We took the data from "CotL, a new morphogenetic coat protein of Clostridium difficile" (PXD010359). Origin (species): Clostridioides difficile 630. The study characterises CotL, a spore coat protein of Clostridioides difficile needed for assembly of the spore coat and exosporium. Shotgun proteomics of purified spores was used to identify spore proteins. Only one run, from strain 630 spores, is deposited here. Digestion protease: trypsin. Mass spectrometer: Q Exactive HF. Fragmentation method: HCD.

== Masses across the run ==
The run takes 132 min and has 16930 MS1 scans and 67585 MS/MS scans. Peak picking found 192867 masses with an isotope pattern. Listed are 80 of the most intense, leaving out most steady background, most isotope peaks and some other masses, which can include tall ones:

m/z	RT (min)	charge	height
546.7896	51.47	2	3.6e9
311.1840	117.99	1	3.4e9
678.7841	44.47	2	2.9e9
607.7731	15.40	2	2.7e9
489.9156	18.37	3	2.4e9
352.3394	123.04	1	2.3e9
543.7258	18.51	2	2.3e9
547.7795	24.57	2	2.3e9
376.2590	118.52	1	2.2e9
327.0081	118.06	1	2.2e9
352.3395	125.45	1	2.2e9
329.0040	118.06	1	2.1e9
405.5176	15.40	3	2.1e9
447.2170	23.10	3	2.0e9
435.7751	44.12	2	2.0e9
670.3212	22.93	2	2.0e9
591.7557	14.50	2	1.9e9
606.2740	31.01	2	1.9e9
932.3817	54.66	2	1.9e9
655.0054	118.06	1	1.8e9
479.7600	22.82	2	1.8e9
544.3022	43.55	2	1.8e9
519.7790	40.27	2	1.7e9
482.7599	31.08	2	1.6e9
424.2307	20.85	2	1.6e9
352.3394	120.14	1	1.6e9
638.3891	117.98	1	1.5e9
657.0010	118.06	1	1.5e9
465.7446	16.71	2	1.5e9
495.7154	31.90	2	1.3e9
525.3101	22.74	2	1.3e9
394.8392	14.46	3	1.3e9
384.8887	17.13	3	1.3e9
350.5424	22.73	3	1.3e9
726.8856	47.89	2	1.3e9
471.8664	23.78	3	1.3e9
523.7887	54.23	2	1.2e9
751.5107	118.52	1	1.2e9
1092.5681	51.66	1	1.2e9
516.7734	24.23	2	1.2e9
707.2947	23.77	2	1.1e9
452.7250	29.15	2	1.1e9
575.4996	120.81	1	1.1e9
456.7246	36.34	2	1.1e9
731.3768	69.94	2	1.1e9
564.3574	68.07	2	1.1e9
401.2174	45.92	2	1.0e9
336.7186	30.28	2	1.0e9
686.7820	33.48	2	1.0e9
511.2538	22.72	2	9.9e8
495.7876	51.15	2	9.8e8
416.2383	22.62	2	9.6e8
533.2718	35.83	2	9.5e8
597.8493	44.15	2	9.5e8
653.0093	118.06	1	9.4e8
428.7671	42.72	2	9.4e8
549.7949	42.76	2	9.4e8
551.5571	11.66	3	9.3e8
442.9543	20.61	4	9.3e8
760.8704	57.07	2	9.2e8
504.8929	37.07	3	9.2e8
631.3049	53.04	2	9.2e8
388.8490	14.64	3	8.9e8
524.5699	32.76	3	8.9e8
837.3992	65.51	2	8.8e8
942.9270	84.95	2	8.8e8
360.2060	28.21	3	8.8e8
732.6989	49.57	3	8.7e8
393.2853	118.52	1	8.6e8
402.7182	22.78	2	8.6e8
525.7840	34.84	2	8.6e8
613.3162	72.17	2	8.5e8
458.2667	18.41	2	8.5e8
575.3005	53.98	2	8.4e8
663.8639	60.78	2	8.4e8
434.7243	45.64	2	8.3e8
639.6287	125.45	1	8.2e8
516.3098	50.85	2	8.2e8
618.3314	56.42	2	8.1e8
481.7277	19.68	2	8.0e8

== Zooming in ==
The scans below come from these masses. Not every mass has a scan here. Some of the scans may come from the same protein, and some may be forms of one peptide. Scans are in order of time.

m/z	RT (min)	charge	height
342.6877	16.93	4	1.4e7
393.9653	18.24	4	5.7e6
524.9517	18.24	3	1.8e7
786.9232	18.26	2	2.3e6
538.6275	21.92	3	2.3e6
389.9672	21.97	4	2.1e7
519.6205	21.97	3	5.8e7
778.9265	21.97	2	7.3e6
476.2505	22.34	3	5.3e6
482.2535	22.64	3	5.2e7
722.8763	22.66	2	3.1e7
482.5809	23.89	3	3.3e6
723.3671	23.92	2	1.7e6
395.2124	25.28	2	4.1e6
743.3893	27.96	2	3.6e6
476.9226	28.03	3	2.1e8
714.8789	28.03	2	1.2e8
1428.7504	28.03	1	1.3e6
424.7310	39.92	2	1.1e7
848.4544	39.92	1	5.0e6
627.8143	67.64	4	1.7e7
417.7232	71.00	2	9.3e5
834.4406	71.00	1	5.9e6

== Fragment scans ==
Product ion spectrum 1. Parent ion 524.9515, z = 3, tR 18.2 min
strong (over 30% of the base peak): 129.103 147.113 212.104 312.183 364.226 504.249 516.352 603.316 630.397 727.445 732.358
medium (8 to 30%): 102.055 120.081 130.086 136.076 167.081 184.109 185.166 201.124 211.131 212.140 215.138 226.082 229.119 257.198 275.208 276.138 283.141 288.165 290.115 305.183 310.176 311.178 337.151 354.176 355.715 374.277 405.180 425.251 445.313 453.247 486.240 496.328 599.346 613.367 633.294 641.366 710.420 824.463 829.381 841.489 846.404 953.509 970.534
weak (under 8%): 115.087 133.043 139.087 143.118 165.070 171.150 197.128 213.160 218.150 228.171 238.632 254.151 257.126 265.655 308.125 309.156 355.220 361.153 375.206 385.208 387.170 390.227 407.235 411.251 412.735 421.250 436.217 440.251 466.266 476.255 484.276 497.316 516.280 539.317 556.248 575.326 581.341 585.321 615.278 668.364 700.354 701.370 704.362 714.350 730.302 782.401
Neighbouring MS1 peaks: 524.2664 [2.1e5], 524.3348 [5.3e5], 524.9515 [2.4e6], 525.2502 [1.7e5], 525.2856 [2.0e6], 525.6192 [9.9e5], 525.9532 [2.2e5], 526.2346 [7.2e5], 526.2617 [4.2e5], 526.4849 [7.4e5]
Possible identities:
- M[Oxidation]KEVVENPNAAVKK - 99%
Protein: (R)-2-hydroxyisocaproyl-CoA dehydratase beta subunit (hadC, Q5U923)
Fragment matches: 102.06 is imm(E); 129.10 is y1-H2O; 130.09 is y1-NH3; 147.11 is y1; 184.11 is int(NP-CO); 201.12 is int(EV-CO); 212.10 is int(NP); 212.14 is b2-CH4SO; 228.17 is int(VK); 229.12 is int(EV); 257.13 is int(NAA); 257.20 is y2-H2O; 275.21 is y2; 276.14 is b2; 283.14 is int(PNA); 354.18 is int(PNAA); 355.72 is y7-NH3(2+); 364.23 is y7(2+); 374.28 is y3; 387.17 is b3-H2O; 390.23 is y11(3+); 405.18 is b3; 412.74 is y8-NH3(2+); 421.25 is y8(2+); 440.25 is b4-CH4SO; 445.31 is y4; 453.25 is int(PNAAV); 476.26 is a4; 486.24 is b4-H2O; 504.25 is b4; 516.35 is y5; 539.32 is b5-CH4SO; 575.33 is a5; 581.34 is int(PNAAVK); 603.32 is b5; 613.37 is y6-NH3; 630.40 is y6; 668.36 is b6-CH4SO; 704.36 is a6; 710.42 is y7-NH3; 714.35 is b6-H2O; 727.45 is y7; 732.36 is b6; 782.40 is b7-CH4SO; 824.46 is y8-NH3; 829.38 is b7-NH3; 841.49 is y8; 846.40 is b7; 953.51 is y9-NH3; 970.53 is y9

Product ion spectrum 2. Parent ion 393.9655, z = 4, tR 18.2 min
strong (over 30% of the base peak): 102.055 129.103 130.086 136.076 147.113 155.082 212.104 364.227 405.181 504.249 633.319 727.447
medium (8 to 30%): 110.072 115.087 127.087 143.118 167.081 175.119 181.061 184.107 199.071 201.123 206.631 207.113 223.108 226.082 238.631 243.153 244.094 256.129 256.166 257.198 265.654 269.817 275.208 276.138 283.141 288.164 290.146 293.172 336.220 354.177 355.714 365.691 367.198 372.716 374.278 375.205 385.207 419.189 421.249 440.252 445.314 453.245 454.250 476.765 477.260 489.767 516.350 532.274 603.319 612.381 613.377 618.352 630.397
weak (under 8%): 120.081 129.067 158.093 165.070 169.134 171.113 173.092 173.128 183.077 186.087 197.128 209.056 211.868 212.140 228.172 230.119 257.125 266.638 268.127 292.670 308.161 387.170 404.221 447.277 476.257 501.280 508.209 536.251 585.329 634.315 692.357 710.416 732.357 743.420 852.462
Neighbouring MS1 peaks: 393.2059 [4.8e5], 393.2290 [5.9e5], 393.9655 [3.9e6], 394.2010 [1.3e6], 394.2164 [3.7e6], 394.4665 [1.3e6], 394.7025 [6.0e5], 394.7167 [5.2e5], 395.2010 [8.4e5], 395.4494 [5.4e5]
The same neutral mass as scan 1, in a different charge state and at about the same time. The peaks in common include scan 1's y2, y3, y4, y5, y6, y7, y7(2+) and y8(2+).
Possible identities:
- M[Oxidation]KEVVENPNAAVKK - 99%
Protein: (R)-2-hydroxyisocaproyl-CoA dehydratase beta subunit (hadC, Q5U923)
Fragment matches: 102.06 is imm(E); 129.10 is y1-H2O; 130.09 is y1-NH3; 147.11 is y1; 212.14 is b2-CH4SO; 243.15 is y7(3+); 257.13 is int(NAA); 257.20 is y2-H2O; 275.21 is y2; 276.14 is b2; 283.14 is int(PNA); 354.18 is int(PNAA); 355.71 is y7-NH3(2+); 364.23 is y7(2+); 374.28 is y3; 387.17 is b3-H2O; 405.18 is b3; 421.25 is y8(2+); 440.25 is b4-CH4SO; 445.31 is y4; 453.25 is int(PNAAV); 476.26 is b13(3+); 476.77 is y9-H2O(2+); 477.26 is y9-NH3(2+); 504.25 is b4; 516.35 is y5; 603.32 is b5; 630.40 is y6; 710.42 is y7-NH3; 727.45 is y7; 732.36 is b6

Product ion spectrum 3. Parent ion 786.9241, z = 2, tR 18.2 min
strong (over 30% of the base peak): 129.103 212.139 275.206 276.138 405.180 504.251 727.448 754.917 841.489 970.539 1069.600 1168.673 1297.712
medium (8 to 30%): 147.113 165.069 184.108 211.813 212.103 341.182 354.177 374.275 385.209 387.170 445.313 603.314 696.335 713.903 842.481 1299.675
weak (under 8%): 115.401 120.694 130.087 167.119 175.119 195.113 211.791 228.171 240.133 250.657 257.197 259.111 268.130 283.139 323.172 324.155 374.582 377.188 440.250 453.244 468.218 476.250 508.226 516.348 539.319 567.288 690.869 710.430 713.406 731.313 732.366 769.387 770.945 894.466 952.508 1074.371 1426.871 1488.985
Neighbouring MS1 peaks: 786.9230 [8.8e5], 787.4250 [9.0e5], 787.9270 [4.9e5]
Same neutral mass as scan 2, in a different charge state and at about the same time. Recurring here: that scan's b5, b6, y1, y2, y3, y4, y5 and y7.
Possible identities:
- M[Oxidation]KEVVENPNAAVKK - 99%
Protein: (R)-2-hydroxyisocaproyl-CoA dehydratase beta subunit (hadC, Q5U923)
Fragment matches: 129.10 is y1-H2O; 130.09 is y1-NH3; 147.11 is y1; 184.11 is int(NP-CO); 212.10 is int(NP); 212.14 is b2-CH4SO; 228.17 is int(VK); 257.20 is y2-H2O; 259.11 is b2-NH3; 275.21 is y2; 276.14 is b2; 283.14 is int(PNA); 341.18 is b3-CH4SO; 354.18 is int(PNAA); 374.28 is y3; 377.19 is a3; 387.17 is b3-H2O; 405.18 is b3; 440.25 is b4-CH4SO; 445.31 is y4; 453.24 is int(PNAAV); 476.25 is a4; 504.25 is b4; 516.35 is y5; 539.32 is b5-CH4SO; 603.31 is b5; 710.43 is y7-NH3; 713.41 is y13(2+); 713.90 is y13(2+) isotope; 727.45 is y7; 732.37 is b6; 841.49 is y8; 952.51 is y9-H2O; 970.54 is y9; 1069.60 is y10; 1168.67 is y11; 1297.71 is y12

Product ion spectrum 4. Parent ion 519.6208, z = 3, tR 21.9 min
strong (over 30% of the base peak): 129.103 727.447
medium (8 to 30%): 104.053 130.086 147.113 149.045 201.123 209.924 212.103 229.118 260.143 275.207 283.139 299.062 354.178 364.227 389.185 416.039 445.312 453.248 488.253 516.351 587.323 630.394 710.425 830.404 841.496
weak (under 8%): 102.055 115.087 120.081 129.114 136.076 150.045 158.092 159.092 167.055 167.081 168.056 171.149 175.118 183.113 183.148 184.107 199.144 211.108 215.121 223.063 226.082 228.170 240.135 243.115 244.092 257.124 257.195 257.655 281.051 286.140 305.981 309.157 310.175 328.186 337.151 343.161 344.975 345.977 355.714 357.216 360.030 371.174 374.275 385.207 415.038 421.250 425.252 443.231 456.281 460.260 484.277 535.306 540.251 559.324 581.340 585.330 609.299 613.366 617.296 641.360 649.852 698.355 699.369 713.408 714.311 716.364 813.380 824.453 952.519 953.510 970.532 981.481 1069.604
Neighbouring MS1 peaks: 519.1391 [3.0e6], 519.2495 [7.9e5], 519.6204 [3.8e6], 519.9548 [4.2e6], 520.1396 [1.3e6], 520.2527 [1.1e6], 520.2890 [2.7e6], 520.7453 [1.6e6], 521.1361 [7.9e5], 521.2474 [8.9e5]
Relative to scan 1, this peptide measures about 15.99 Da lighter. Recurring here: scan 1's y4, y5, y6, y7, y7(2+), y8, y8(2+) and y9. Shifted by that mass: that scan's b2 to 260.14, b3 to 389.19, b4 to 488.25, b5 to 587.32, b6 to 716.36.
Possible identities:
- MKEVVENPNAAVKK - 99%
Protein: (R)-2-hydroxyisocaproyl-CoA dehydratase beta subunit (hadC, Q5U923)
Fragment matches: 102.06 is imm(E); 104.05 is imm(M); 129.10 is y1-H2O; 130.09 is y1-NH3; 147.11 is y1; 171.15 is int(VV-CO); 184.11 is int(NP-CO); 199.14 is int(VV); 201.12 is int(EV-CO); 211.11 is int(EV-H2O); 212.10 is int(NP); 226.08 is int(EN-H2O); 228.17 is int(VK); 229.12 is int(EV); 243.12 is b2-NH3; 244.09 is int(EN); 257.12 is int(NAA); 257.20 is y2-H2O; 260.14 is b2; 275.21 is y2; 283.14 is int(PNA); 310.18 is int(EVV-H2O); 328.19 is int(EVV); 343.16 is int(VEN); 354.18 is int(PNAA); 355.71 is y7-NH3(2+); 357.22 is int(KEV); 364.23 is y7(2+); 371.17 is b3-H2O; 374.28 is y3; 389.19 is b3; 421.25 is y8(2+); 445.31 is y4; 453.25 is int(PNAAV); 456.28 is int(KEVV); 460.26 is a4; 488.25 is b4; 516.35 is y5; 535.31 is y10(2+); 559.32 is a5; 581.34 is int(PNAAVK); 587.32 is b5; 613.37 is y6-NH3; 630.39 is y6; 698.36 is b6-H2O; 710.43 is y7-NH3; 713.41 is y13(2+); 716.36 is b6; 727.45 is y7; 813.38 is b7-NH3; 824.45 is y8-NH3; 830.40 is b7; 841.50 is y8; 952.52 is y9-H2O; 953.51 is y9-NH3; 970.53 is y9; 1069.60 is y10

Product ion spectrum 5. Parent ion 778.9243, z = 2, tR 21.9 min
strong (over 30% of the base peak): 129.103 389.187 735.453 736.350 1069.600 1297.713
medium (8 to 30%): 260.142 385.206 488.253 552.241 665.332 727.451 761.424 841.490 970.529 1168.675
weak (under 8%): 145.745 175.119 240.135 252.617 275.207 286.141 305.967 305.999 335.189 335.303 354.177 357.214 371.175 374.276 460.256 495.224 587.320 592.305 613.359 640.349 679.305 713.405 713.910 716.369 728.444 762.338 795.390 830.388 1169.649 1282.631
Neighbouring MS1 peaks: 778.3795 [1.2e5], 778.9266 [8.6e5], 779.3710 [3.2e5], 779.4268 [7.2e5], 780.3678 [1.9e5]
The same neutral mass as scan 4, at another charge and at about the same time. The peaks in common include scan 4's b6, y2, y3, y7, y8, y9, y10 and y13(2+).
Possible identities:
- MKEVVENPNAAVKK - 99%
Protein: (R)-2-hydroxyisocaproyl-CoA dehydratase beta subunit (hadC, Q5U923)
Fragment matches: 129.10 is y1-H2O; 260.14 is b2; 275.21 is y2; 354.18 is int(PNAA); 357.21 is int(KEV); 371.18 is b3-H2O; 374.28 is y3; 389.19 is b3; 460.26 is a4; 488.25 is b4; 587.32 is b5; 613.36 is y6-NH3; 640.35 is y12-H2O(2+); 713.41 is y13(2+); 713.91 is y13(2+) isotope; 716.37 is b6; 727.45 is y7; 841.49 is y8; 970.53 is y9; 1069.60 is y10; 1168.68 is y11; 1282.63 is b12; 1297.71 is y12

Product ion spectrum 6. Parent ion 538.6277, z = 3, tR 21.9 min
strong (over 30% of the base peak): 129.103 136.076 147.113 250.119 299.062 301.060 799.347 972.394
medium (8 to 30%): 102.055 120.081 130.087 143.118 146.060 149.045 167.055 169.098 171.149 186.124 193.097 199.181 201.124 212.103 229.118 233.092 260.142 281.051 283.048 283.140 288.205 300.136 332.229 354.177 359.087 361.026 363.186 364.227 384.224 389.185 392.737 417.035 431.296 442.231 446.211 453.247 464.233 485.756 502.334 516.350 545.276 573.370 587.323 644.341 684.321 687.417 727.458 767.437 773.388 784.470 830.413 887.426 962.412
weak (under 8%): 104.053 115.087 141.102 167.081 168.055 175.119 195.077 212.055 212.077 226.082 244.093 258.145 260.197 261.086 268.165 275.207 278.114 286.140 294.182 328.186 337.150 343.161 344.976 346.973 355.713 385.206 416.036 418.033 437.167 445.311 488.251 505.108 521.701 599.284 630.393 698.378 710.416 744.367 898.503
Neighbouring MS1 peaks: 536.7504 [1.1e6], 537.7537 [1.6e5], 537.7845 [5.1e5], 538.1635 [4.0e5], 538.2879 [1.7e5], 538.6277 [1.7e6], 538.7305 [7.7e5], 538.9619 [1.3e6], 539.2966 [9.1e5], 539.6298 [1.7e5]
Against scan 4, the neutral mass is about 57.02 Da heavier. Shared peaks include that scan's b2, b3, b4, b5, b7 and y1. Shifted by that mass: scan 4's y2 to 332.23, y3 to 431.30, y4 to 502.33, y5 to 573.37, y6 to 687.42.
Possible identities:
- MKEVVENPNAAVK[Carbamidomethyl]K - 70%
Protein: (R)-2-hydroxyisocaproyl-CoA dehydratase beta subunit (hadC, Q5U923), if the peptide is right
Fragment matches: 102.06 is imm(E); 104.05 is imm(M); 129.10 is y1-H2O; 130.09 is y1-NH3; 147.11 is y1; 260.14 is b2; 332.23 is y2; 384.22 is y7-NH3(2+); 389.19 is b3; 392.74 is y7(2+); 431.30 is y3; 464.23 is b8(2+); 488.25 is b4; 502.33 is y4; 573.37 is y5; 587.32 is b5; 687.42 is y6; 767.44 is y7-NH3; 784.47 is y7; 830.41 is b7; 898.50 is y8

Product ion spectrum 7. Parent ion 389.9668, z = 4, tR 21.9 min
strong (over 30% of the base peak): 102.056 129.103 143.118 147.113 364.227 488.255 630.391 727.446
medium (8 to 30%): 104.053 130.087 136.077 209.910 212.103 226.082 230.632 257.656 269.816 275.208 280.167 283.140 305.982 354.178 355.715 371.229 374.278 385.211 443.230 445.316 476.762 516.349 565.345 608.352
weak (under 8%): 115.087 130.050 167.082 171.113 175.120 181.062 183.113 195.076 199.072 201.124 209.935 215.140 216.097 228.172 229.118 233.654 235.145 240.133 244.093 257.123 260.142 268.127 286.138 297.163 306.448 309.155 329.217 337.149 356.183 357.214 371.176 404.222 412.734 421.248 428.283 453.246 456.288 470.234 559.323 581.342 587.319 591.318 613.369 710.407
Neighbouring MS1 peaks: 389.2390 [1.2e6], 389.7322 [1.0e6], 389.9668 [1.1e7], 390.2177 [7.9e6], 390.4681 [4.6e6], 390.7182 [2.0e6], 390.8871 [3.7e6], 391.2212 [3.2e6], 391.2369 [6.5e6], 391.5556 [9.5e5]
Same neutral mass as scan 4, at another charge and at about the same time. The peaks in common include scan 4's y2, y3, y4, y5, y6, y7, y7(2+) and y8(2+).
Possible identities:
- MKEVVENPNAAVKK - 99%
Protein: (R)-2-hydroxyisocaproyl-CoA dehydratase beta subunit (hadC, Q5U923)
Fragment matches: 102.06 is imm(E); 104.05 is imm(M); 129.10 is y1-H2O; 130.09 is y1-NH3; 147.11 is y1; 257.12 is int(NAA); 260.14 is b2; 275.21 is y2; 283.14 is int(PNA); 354.18 is int(PNAA); 355.72 is y7-NH3(2+); 357.21 is int(KEV); 364.23 is y7(2+); 371.18 is b3-H2O; 374.28 is y3; 412.73 is y8-NH3(2+); 421.25 is y8(2+); 428.28 is y4-NH3; 445.32 is y4; 453.25 is int(PNAAV); 470.23 is b4-H2O; 476.76 is y9-H2O(2+); 488.26 is b4; 516.35 is y5; 559.32 is a5; 581.34 is int(PNAAVK); 587.32 is b5; 613.37 is y6-NH3; 630.39 is y6; 710.41 is y7-NH3; 727.45 is y7

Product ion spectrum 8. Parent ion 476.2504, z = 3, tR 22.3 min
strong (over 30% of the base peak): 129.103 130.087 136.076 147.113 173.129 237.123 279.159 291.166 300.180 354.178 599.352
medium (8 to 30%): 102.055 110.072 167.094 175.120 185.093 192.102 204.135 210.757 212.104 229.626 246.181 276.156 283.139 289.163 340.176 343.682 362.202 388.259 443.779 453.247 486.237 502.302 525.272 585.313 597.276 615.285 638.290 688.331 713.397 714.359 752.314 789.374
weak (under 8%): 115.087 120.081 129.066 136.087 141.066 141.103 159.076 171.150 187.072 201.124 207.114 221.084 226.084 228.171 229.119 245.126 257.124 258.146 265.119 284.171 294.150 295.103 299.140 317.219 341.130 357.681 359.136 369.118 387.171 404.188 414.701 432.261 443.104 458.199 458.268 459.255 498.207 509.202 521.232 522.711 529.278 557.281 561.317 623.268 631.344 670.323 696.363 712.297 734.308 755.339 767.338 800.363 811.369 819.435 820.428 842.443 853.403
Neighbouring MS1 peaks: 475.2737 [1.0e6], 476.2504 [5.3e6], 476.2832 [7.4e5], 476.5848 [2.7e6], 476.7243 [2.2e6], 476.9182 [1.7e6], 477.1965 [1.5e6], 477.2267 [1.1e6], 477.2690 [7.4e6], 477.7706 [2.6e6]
Possible identities:
- M[Oxidation]KE[Dehydrated]VVENPNAAVK - 90%
Protein: (R)-2-hydroxyisocaproyl-CoA dehydratase beta subunit (hadC, Q5U923)
Fragment matches: 102.06 is imm(E); 129.10 is y1-H2O; 130.09 is y1-NH3; 147.11 is y1; 228.17 is y2-H2O; 246.18 is y2; 257.12 is int(NAA); 283.14 is int(PNA); 300.18 is y6(2+); 317.22 is y3; 354.18 is int(PNAA); 357.68 is b6(2+); 387.17 is b3; 388.26 is y4; 414.70 is b7(2+); 453.25 is int(PNAAV); 486.24 is b4; 502.30 is y5; 585.31 is b5; 599.35 is y6; 631.34 is y12-H2O(2+); 696.36 is y7-NH3; 713.40 is y7; 714.36 is b6; 811.37 is b7-NH3; 842.44 is y8

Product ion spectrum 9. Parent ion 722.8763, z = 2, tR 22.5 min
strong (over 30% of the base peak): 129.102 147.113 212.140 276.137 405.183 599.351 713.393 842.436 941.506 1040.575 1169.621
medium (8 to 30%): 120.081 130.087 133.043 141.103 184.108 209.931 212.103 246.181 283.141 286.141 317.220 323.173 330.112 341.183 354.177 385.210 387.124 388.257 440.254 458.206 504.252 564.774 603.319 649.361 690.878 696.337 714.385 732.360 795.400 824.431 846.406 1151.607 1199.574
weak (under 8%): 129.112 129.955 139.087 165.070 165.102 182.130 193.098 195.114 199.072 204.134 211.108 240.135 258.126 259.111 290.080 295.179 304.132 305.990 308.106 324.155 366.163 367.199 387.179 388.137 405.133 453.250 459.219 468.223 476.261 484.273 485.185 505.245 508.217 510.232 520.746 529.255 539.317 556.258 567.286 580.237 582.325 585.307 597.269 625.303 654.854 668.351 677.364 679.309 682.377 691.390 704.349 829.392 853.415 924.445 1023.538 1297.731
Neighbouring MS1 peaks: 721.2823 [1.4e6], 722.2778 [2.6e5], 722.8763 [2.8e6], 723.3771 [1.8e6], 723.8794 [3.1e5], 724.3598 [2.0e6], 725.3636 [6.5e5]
Relative to scan 8, the neutral mass is about 18.01 Da heavier. Shared peaks include scan 8's y1, y2, y3, y4, y6, y7 and y8. Moved by the same mass: that scan's b3 to 405.18, b4 to 504.25, b5 to 603.32, b6 to 732.36.
Possible identities:
- M[Oxidation]KEVVENPNAAVK - 99%
Protein: (R)-2-hydroxyisocaproyl-CoA dehydratase beta subunit (hadC, Q5U923)
Fragment matches: 129.10 is y1-H2O; 130.09 is y1-NH3; 147.11 is y1; 184.11 is int(NP-CO); 212.10 is int(NP); 212.14 is b2-CH4SO; 246.18 is y2; 258.13 is b2-H2O; 259.11 is b2-NH3; 276.14 is b2; 283.14 is int(PNA); 317.22 is y3; 341.18 is b3-CH4SO; 354.18 is int(PNAA); 388.26 is y4; 405.18 is b3; 440.25 is b4-CH4SO; 453.25 is int(PNAAV); 504.25 is b4; 520.75 is b9-NH3(2+); 529.26 is b9(2+); 539.32 is b5-CH4SO; 556.26 is b10-NH3(2+); 564.77 is b10(2+); 582.33 is y6-NH3; 585.31 is y11(2+); 599.35 is y6; 603.32 is b5; 649.36 is y12(2+); 690.88 is prec-CH4SO(2+); 713.39 is y7; 732.36 is b6; 824.43 is y8-H2O; 842.44 is y8; 846.41 is b7; 941.51 is y9; 1023.54 is y10-NH3; 1040.58 is y10; 1151.61 is y11-H2O; 1169.62 is y11; 1199.57 is b11; 1297.73 is y12

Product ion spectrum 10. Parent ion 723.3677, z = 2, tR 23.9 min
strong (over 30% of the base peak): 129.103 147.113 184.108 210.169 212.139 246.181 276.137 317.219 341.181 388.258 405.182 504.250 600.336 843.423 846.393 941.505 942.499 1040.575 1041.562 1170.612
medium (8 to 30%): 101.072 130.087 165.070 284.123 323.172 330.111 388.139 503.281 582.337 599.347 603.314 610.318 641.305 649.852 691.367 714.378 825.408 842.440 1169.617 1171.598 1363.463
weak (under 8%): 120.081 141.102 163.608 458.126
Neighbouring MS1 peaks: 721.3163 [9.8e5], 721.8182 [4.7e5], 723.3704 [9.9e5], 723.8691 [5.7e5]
Relative to scan 9, this peptide measures about 0.98 Da heavier. The peaks in common include that scan's b3, b4, b5, b7, y1, y2, y3 and y4. Moved by the same mass: scan 9's y6 to 600.34, y7 to 714.38, y8 to 843.42, y9 to 942.50, y10 to 1041.56.
Possible identities:
- M[Oxidation]KEVVENPN[Deamidated]AAVK - 99%
Protein: (R)-2-hydroxyisocaproyl-CoA dehydratase beta subunit (hadC, Q5U923)
Fragment matches: 129.10 is y1-H2O; 130.09 is y1-NH3; 147.11 is y1; 212.14 is b2-CH4SO; 246.18 is y2; 276.14 is b2; 284.12 is int(PN[Deamidated]A); 317.22 is y3; 341.18 is b3-CH4SO; 388.26 is y4; 405.18 is b3; 503.28 is y5; 504.25 is b4; 600.34 is y6; 603.31 is b5; 641.31 is b12-H2O(2+); 649.85 is y12(2+); 691.37 is prec-CH4SO(2+); 714.38 is y7; 825.41 is y8-H2O; 843.42 is y8; 846.39 is b7; 942.50 is y9; 1041.56 is y10; 1170.61 is y11

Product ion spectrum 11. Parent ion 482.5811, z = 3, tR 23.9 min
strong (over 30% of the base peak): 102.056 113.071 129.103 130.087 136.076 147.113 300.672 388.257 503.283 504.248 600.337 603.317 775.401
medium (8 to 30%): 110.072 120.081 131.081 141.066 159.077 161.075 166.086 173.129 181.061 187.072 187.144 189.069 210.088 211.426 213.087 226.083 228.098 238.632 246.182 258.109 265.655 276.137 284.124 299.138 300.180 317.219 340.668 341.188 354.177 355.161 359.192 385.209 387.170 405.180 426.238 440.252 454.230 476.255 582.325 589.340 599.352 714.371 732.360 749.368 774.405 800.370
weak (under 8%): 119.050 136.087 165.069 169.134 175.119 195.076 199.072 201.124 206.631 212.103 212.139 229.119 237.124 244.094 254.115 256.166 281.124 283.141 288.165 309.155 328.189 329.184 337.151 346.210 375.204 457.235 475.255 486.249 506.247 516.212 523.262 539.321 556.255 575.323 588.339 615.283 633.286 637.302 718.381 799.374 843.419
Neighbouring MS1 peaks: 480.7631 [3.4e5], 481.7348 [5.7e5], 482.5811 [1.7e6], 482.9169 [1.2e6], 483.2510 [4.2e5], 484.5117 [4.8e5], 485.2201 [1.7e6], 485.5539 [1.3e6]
Same neutral mass as scan 10, at another charge and at about the same time. Recurring here: scan 10's y1, y2, y3, y4, y5, y6, y7 and y8.
Possible identities:
- M[Oxidation]KEVVENPN[Deamidated]AAVK - 98%
Protein: (R)-2-hydroxyisocaproyl-CoA dehydratase beta subunit (hadC, Q5U923)
Fragment matches: 102.06 is imm(E); 129.10 is y1-H2O; 130.09 is y1-NH3; 147.11 is y1; 212.14 is b2-CH4SO; 246.18 is y2; 258.11 is int(N[Deamidated]AA); 276.14 is b2; 284.12 is int(PN[Deamidated]A); 300.67 is y6(2+); 317.22 is y3; 328.19 is int(EVV); 355.16 is int(PN[Deamidated]AA); 387.17 is b3-H2O; 388.26 is y4; 405.18 is b3; 440.25 is b4-CH4SO; 454.23 is int(PN[Deamidated]AAV); 476.26 is a4; 503.28 is y5; 504.25 is b4; 539.32 is b5-CH4SO; 556.26 is b10-H2O(2+); 575.32 is a5; 600.34 is y6; 603.32 is b5; 714.37 is y7; 732.36 is b6; 843.42 is y8

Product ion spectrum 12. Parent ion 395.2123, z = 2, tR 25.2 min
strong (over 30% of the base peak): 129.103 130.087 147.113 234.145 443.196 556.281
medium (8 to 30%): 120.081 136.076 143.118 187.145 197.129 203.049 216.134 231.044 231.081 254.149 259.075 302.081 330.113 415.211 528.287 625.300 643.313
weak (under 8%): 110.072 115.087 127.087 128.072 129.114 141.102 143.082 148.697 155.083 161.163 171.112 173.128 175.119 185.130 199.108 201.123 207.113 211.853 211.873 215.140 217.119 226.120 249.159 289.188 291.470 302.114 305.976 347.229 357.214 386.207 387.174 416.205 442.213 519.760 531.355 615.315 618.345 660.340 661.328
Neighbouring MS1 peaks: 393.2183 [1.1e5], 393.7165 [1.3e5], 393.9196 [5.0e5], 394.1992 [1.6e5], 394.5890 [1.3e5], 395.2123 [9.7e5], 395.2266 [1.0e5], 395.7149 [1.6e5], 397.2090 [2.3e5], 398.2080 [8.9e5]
Possible identities:
- M[Oxidation]E[Dehydrated]AILSK - 90%
Protein: (R)-2-hydroxyisocaproyl-CoA dehydratase beta subunit (hadC, Q5U923)
Fragment matches: 129.10 is y1-H2O; 130.09 is y1-NH3; 147.11 is y1; 173.13 is int(LS-CO); 185.13 is int(AI); 201.12 is int(LS); 216.13 is y2-H2O; 217.12 is y2-NH3; 231.08 is a2; 234.15 is y2; 259.08 is b2; 302.11 is a3; 330.11 is b3; 347.23 is y3; 386.21 is prec-H2O(2+); 443.20 is b4; 528.29 is a5; 531.36 is y5; 556.28 is b5; 615.32 is a6; 625.30 is b6-H2O; 643.31 is b6

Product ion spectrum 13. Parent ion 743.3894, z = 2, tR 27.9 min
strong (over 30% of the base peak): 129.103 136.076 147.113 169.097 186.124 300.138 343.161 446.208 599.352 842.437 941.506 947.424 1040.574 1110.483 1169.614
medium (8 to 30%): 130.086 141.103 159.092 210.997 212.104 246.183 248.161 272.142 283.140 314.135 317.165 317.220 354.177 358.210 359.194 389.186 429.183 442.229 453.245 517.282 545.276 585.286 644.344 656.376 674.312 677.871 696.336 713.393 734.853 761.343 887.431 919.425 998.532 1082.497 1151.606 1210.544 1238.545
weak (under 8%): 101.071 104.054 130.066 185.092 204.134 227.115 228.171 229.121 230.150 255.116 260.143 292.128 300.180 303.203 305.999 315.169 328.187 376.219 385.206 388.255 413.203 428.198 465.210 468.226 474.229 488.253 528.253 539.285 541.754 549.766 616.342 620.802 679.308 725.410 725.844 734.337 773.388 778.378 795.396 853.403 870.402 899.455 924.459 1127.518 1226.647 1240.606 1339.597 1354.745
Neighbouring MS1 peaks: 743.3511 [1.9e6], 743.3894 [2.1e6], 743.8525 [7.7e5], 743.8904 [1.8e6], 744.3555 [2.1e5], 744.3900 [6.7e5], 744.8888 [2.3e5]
Relative to scan 9, the neutral mass is about 41.03 Da heavier. Recurring here: scan 9's y3, y4, y6, y7, y8, y9, y10 and y11. Moved by the same mass: that scan's b2 to 317.17, b3 to 446.21, b4 to 545.28, b5 to 644.34, b6 to 773.39.
Possible identities:
- MK[Carbamidomethyl]EVVENPNAAVK - 75%
Protein: (R)-2-hydroxyisocaproyl-CoA dehydratase beta subunit (hadC, Q5U923), if the peptide is right
Fragment matches: 104.05 is imm(M); 129.10 is y1-H2O; 130.09 is y1-NH3; 147.11 is y1; 212.10 is int(NP); 228.17 is y2-H2O; 246.18 is y2; 283.14 is int(PNA); 300.14 is b2-NH3; 300.18 is y6(2+); 315.17 is int(K[Carbamidomethyl]E); 317.17 is b2; 317.22 is y3; 328.19 is int(EVV); 343.16 is int(VEN); 354.18 is int(PNAA); 388.26 is y4; 428.20 is b3-H2O; 429.18 is b3-NH3; 442.23 is int(VVEN); 446.21 is b3; 453.25 is int(PNAAV); 517.28 is a4; 528.25 is b4-NH3; 545.28 is b4; 549.77 is b9(2+); 585.29 is b10(2+); 599.35 is y6; 620.80 is b11(2+); 644.34 is b5; 677.87 is y12(2+); 713.39 is y7; 773.39 is b6; 842.44 is y8; 870.40 is b7-NH3; 887.43 is b7; 941.51 is y9; 1040.57 is y10; 1151.61 is y11-H2O; 1169.61 is y11; 1240.61 is b11; 1354.75 is y12

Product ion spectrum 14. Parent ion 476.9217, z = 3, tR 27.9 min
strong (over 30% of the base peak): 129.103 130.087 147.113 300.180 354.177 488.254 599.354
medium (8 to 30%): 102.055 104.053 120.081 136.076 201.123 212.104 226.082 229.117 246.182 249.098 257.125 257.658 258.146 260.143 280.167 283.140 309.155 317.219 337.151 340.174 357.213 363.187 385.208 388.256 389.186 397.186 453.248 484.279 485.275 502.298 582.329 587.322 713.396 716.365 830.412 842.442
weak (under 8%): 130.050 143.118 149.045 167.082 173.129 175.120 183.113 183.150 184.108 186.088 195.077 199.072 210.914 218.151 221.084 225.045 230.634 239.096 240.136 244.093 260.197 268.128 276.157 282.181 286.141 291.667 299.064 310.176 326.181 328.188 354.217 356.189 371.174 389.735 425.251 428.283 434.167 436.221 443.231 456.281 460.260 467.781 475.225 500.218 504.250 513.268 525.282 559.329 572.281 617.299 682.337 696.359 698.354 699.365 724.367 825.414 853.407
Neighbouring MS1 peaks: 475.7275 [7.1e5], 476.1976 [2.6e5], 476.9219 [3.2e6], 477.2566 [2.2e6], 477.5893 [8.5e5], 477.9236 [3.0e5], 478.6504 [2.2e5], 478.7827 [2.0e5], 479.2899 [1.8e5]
Relative to scan 9, the neutral mass is about 15.99 Da lighter. Recurring here: that scan's y1, y2, y3, y4, y6, y7 and y8. Shifted by that mass: scan 9's b2 to 260.14, b3 to 389.19, b4 to 488.25, b5 to 587.32, b6 to 716.37.
Possible identities:
- MKEVVENPNAAVK - 99%
Protein: (R)-2-hydroxyisocaproyl-CoA dehydratase beta subunit (hadC, Q5U923)
Fragment matches: 102.06 is imm(E); 104.05 is imm(M); 129.10 is y1-H2O; 130.09 is y1-NH3; 147.11 is y1; 184.11 is int(NP-CO); 186.09 is b3-H2O(2+); 201.12 is int(EV-CO); 212.10 is int(NP); 226.08 is int(EN-H2O); 229.12 is int(EV); 240.14 is int(KE-H2O); 244.09 is int(EN); 246.18 is y2; 257.13 is int(NAA); 258.15 is int(KE); 260.14 is b2; 283.14 is int(PNA); 291.67 is y6-NH3(2+); 300.18 is y6(2+); 310.18 is int(EVV-H2O); 317.22 is y3; 328.19 is int(EVV); 354.18 is int(PNAA); 357.21 is int(KEV); 371.17 is b3-H2O; 388.26 is y4; 389.19 is b3; 397.19 is int(NPNA); 453.25 is int(PNAAV); 456.28 is int(KEVV); 460.26 is a4; 485.28 is y5-NH3; 488.25 is b4; 502.30 is y5; 559.33 is a5; 582.33 is y6-NH3; 587.32 is b5; 599.35 is y6; 698.35 is b6-H2O; 713.40 is y7; 716.37 is b6; 825.41 is y8-NH3; 830.41 is b7; 842.44 is y8

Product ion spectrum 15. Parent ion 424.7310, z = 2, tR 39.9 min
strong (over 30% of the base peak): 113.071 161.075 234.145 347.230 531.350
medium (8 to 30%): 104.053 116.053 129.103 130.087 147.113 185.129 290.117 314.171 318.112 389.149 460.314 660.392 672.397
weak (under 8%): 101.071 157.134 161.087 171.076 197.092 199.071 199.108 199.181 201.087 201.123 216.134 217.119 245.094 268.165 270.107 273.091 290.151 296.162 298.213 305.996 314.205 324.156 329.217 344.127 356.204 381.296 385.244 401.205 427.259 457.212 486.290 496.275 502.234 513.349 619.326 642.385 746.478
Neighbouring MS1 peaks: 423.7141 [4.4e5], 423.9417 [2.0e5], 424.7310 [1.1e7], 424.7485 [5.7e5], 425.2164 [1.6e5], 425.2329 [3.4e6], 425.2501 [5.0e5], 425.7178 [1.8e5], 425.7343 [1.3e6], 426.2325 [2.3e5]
Against scan 12, this peptide measures about 59.04 Da heavier. The peaks in common include that scan's y1, y2, y3 and y5. Shifted by that mass: scan 12's b2 to 318.11, b3 to 389.15, b4 to 502.23.
Possible identities:
- [Carbamidomethyl]-MEAILSK - 85%
Protein: (R)-2-hydroxyisocaproyl-CoA dehydratase beta subunit (hadC, Q5U923)
Fragment matches: 104.05 is imm(M); 129.10 is y1-H2O; 130.09 is y1-NH3; 147.11 is y1; 157.13 is int(AI-CO); 161.08 is a1; 185.13 is int(AI); 201.09 is int(EA); 201.12 is int(LS); 216.13 is y2-H2O; 217.12 is y2-NH3; 234.15 is y2; 290.12 is a2; 296.16 is int(EAI-H2O); 298.21 is int(AIL); 314.17 is int(EAI); 314.21 is int(ILS); 318.11 is b2; 329.22 is y3-H2O; 347.23 is y3; 385.24 is int(AILS); 389.15 is b3; 427.26 is int(EAIL); 460.31 is y4; 502.23 is b4; 531.35 is y5; 642.39 is y6-H2O; 660.39 is y6

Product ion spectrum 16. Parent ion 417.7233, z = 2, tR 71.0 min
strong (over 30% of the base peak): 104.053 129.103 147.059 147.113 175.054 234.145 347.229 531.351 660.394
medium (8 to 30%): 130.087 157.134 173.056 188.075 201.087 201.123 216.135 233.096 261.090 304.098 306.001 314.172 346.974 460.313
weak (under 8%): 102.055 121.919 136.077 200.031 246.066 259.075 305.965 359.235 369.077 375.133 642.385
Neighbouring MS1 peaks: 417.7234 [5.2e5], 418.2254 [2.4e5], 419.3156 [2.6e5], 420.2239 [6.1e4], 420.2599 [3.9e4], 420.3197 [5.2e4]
Relative to scan 15, the neutral mass is about 14.02 Da lighter. Shared peaks include scan 15's y1, y2, y3, y4, y5 and y6. Shifted by that mass: that scan's b2 to 304.10, b3 to 375.13.
Possible identities:
- [Carbamyl]-MEAILSK - 90%
Protein: (R)-2-hydroxyisocaproyl-CoA dehydratase beta subunit (hadC, Q5U923)
Fragment matches: 102.06 is imm(E); 104.05 is imm(M); 129.10 is y1-H2O; 130.09 is y1-NH3; 147.06 is a1; 147.11 is y1; 175.05 is b1; 201.09 is int(EA); 201.12 is int(LS); 216.14 is y2-H2O; 234.15 is y2; 304.10 is b2; 314.17 is int(EAI); 347.23 is y3; 375.13 is b3; 460.31 is y4; 531.35 is y5; 642.39 is y6-H2O; 660.39 is y6

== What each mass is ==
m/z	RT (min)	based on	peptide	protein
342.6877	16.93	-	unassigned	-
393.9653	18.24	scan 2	M[Oxidation]KEVVENPNAAVKK	hadC
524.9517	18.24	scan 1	M[Oxidation]KEVVENPNAAVKK	hadC
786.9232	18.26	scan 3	M[Oxidation]KEVVENPNAAVKK	hadC
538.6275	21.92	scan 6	MKEVVENPNAAVK[Carbamidomethyl]K (uncertain)	hadC, if the peptide is right
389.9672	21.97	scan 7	MKEVVENPNAAVKK	hadC
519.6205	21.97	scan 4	MKEVVENPNAAVKK	hadC
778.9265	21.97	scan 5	MKEVVENPNAAVKK	hadC
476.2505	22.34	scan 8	M[Oxidation]KE[Dehydrated]VVENPNAAVK	hadC
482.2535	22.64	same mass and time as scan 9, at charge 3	M[Oxidation]KEVVENPNAAVK	hadC
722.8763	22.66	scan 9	M[Oxidation]KEVVENPNAAVK	hadC
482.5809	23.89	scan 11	M[Oxidation]KEVVENPN[Deamidated]AAVK	hadC
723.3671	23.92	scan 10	M[Oxidation]KEVVENPN[Deamidated]AAVK	hadC
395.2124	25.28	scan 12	M[Oxidation]E[Dehydrated]AILSK	hadC
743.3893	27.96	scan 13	MK[Carbamidomethyl]EVVENPNAAVK (uncertain)	hadC, if the peptide is right
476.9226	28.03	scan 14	MKEVVENPNAAVK	hadC
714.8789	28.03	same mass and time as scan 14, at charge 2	MKEVVENPNAAVK	hadC
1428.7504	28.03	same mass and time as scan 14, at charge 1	MKEVVENPNAAVK	hadC
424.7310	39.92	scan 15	[Carbamidomethyl]-MEAILSK	hadC
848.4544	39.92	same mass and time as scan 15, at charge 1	[Carbamidomethyl]-MEAILSK	hadC
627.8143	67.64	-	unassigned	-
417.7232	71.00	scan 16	[Carbamyl]-MEAILSK	hadC
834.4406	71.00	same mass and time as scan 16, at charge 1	[Carbamyl]-MEAILSK	hadC

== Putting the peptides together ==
- Scans 1, 2, 3, 4, 5, 7, 8, 9, 10, 11, 12, 14, 15 and 16: 3 peptides of (R)-2-hydroxyisocaproyl-CoA dehydratase beta subunit (hadC, Q5U923). These scans cover residues 1-21 of its 375 residues. Scans 6 and 13 may belong here too.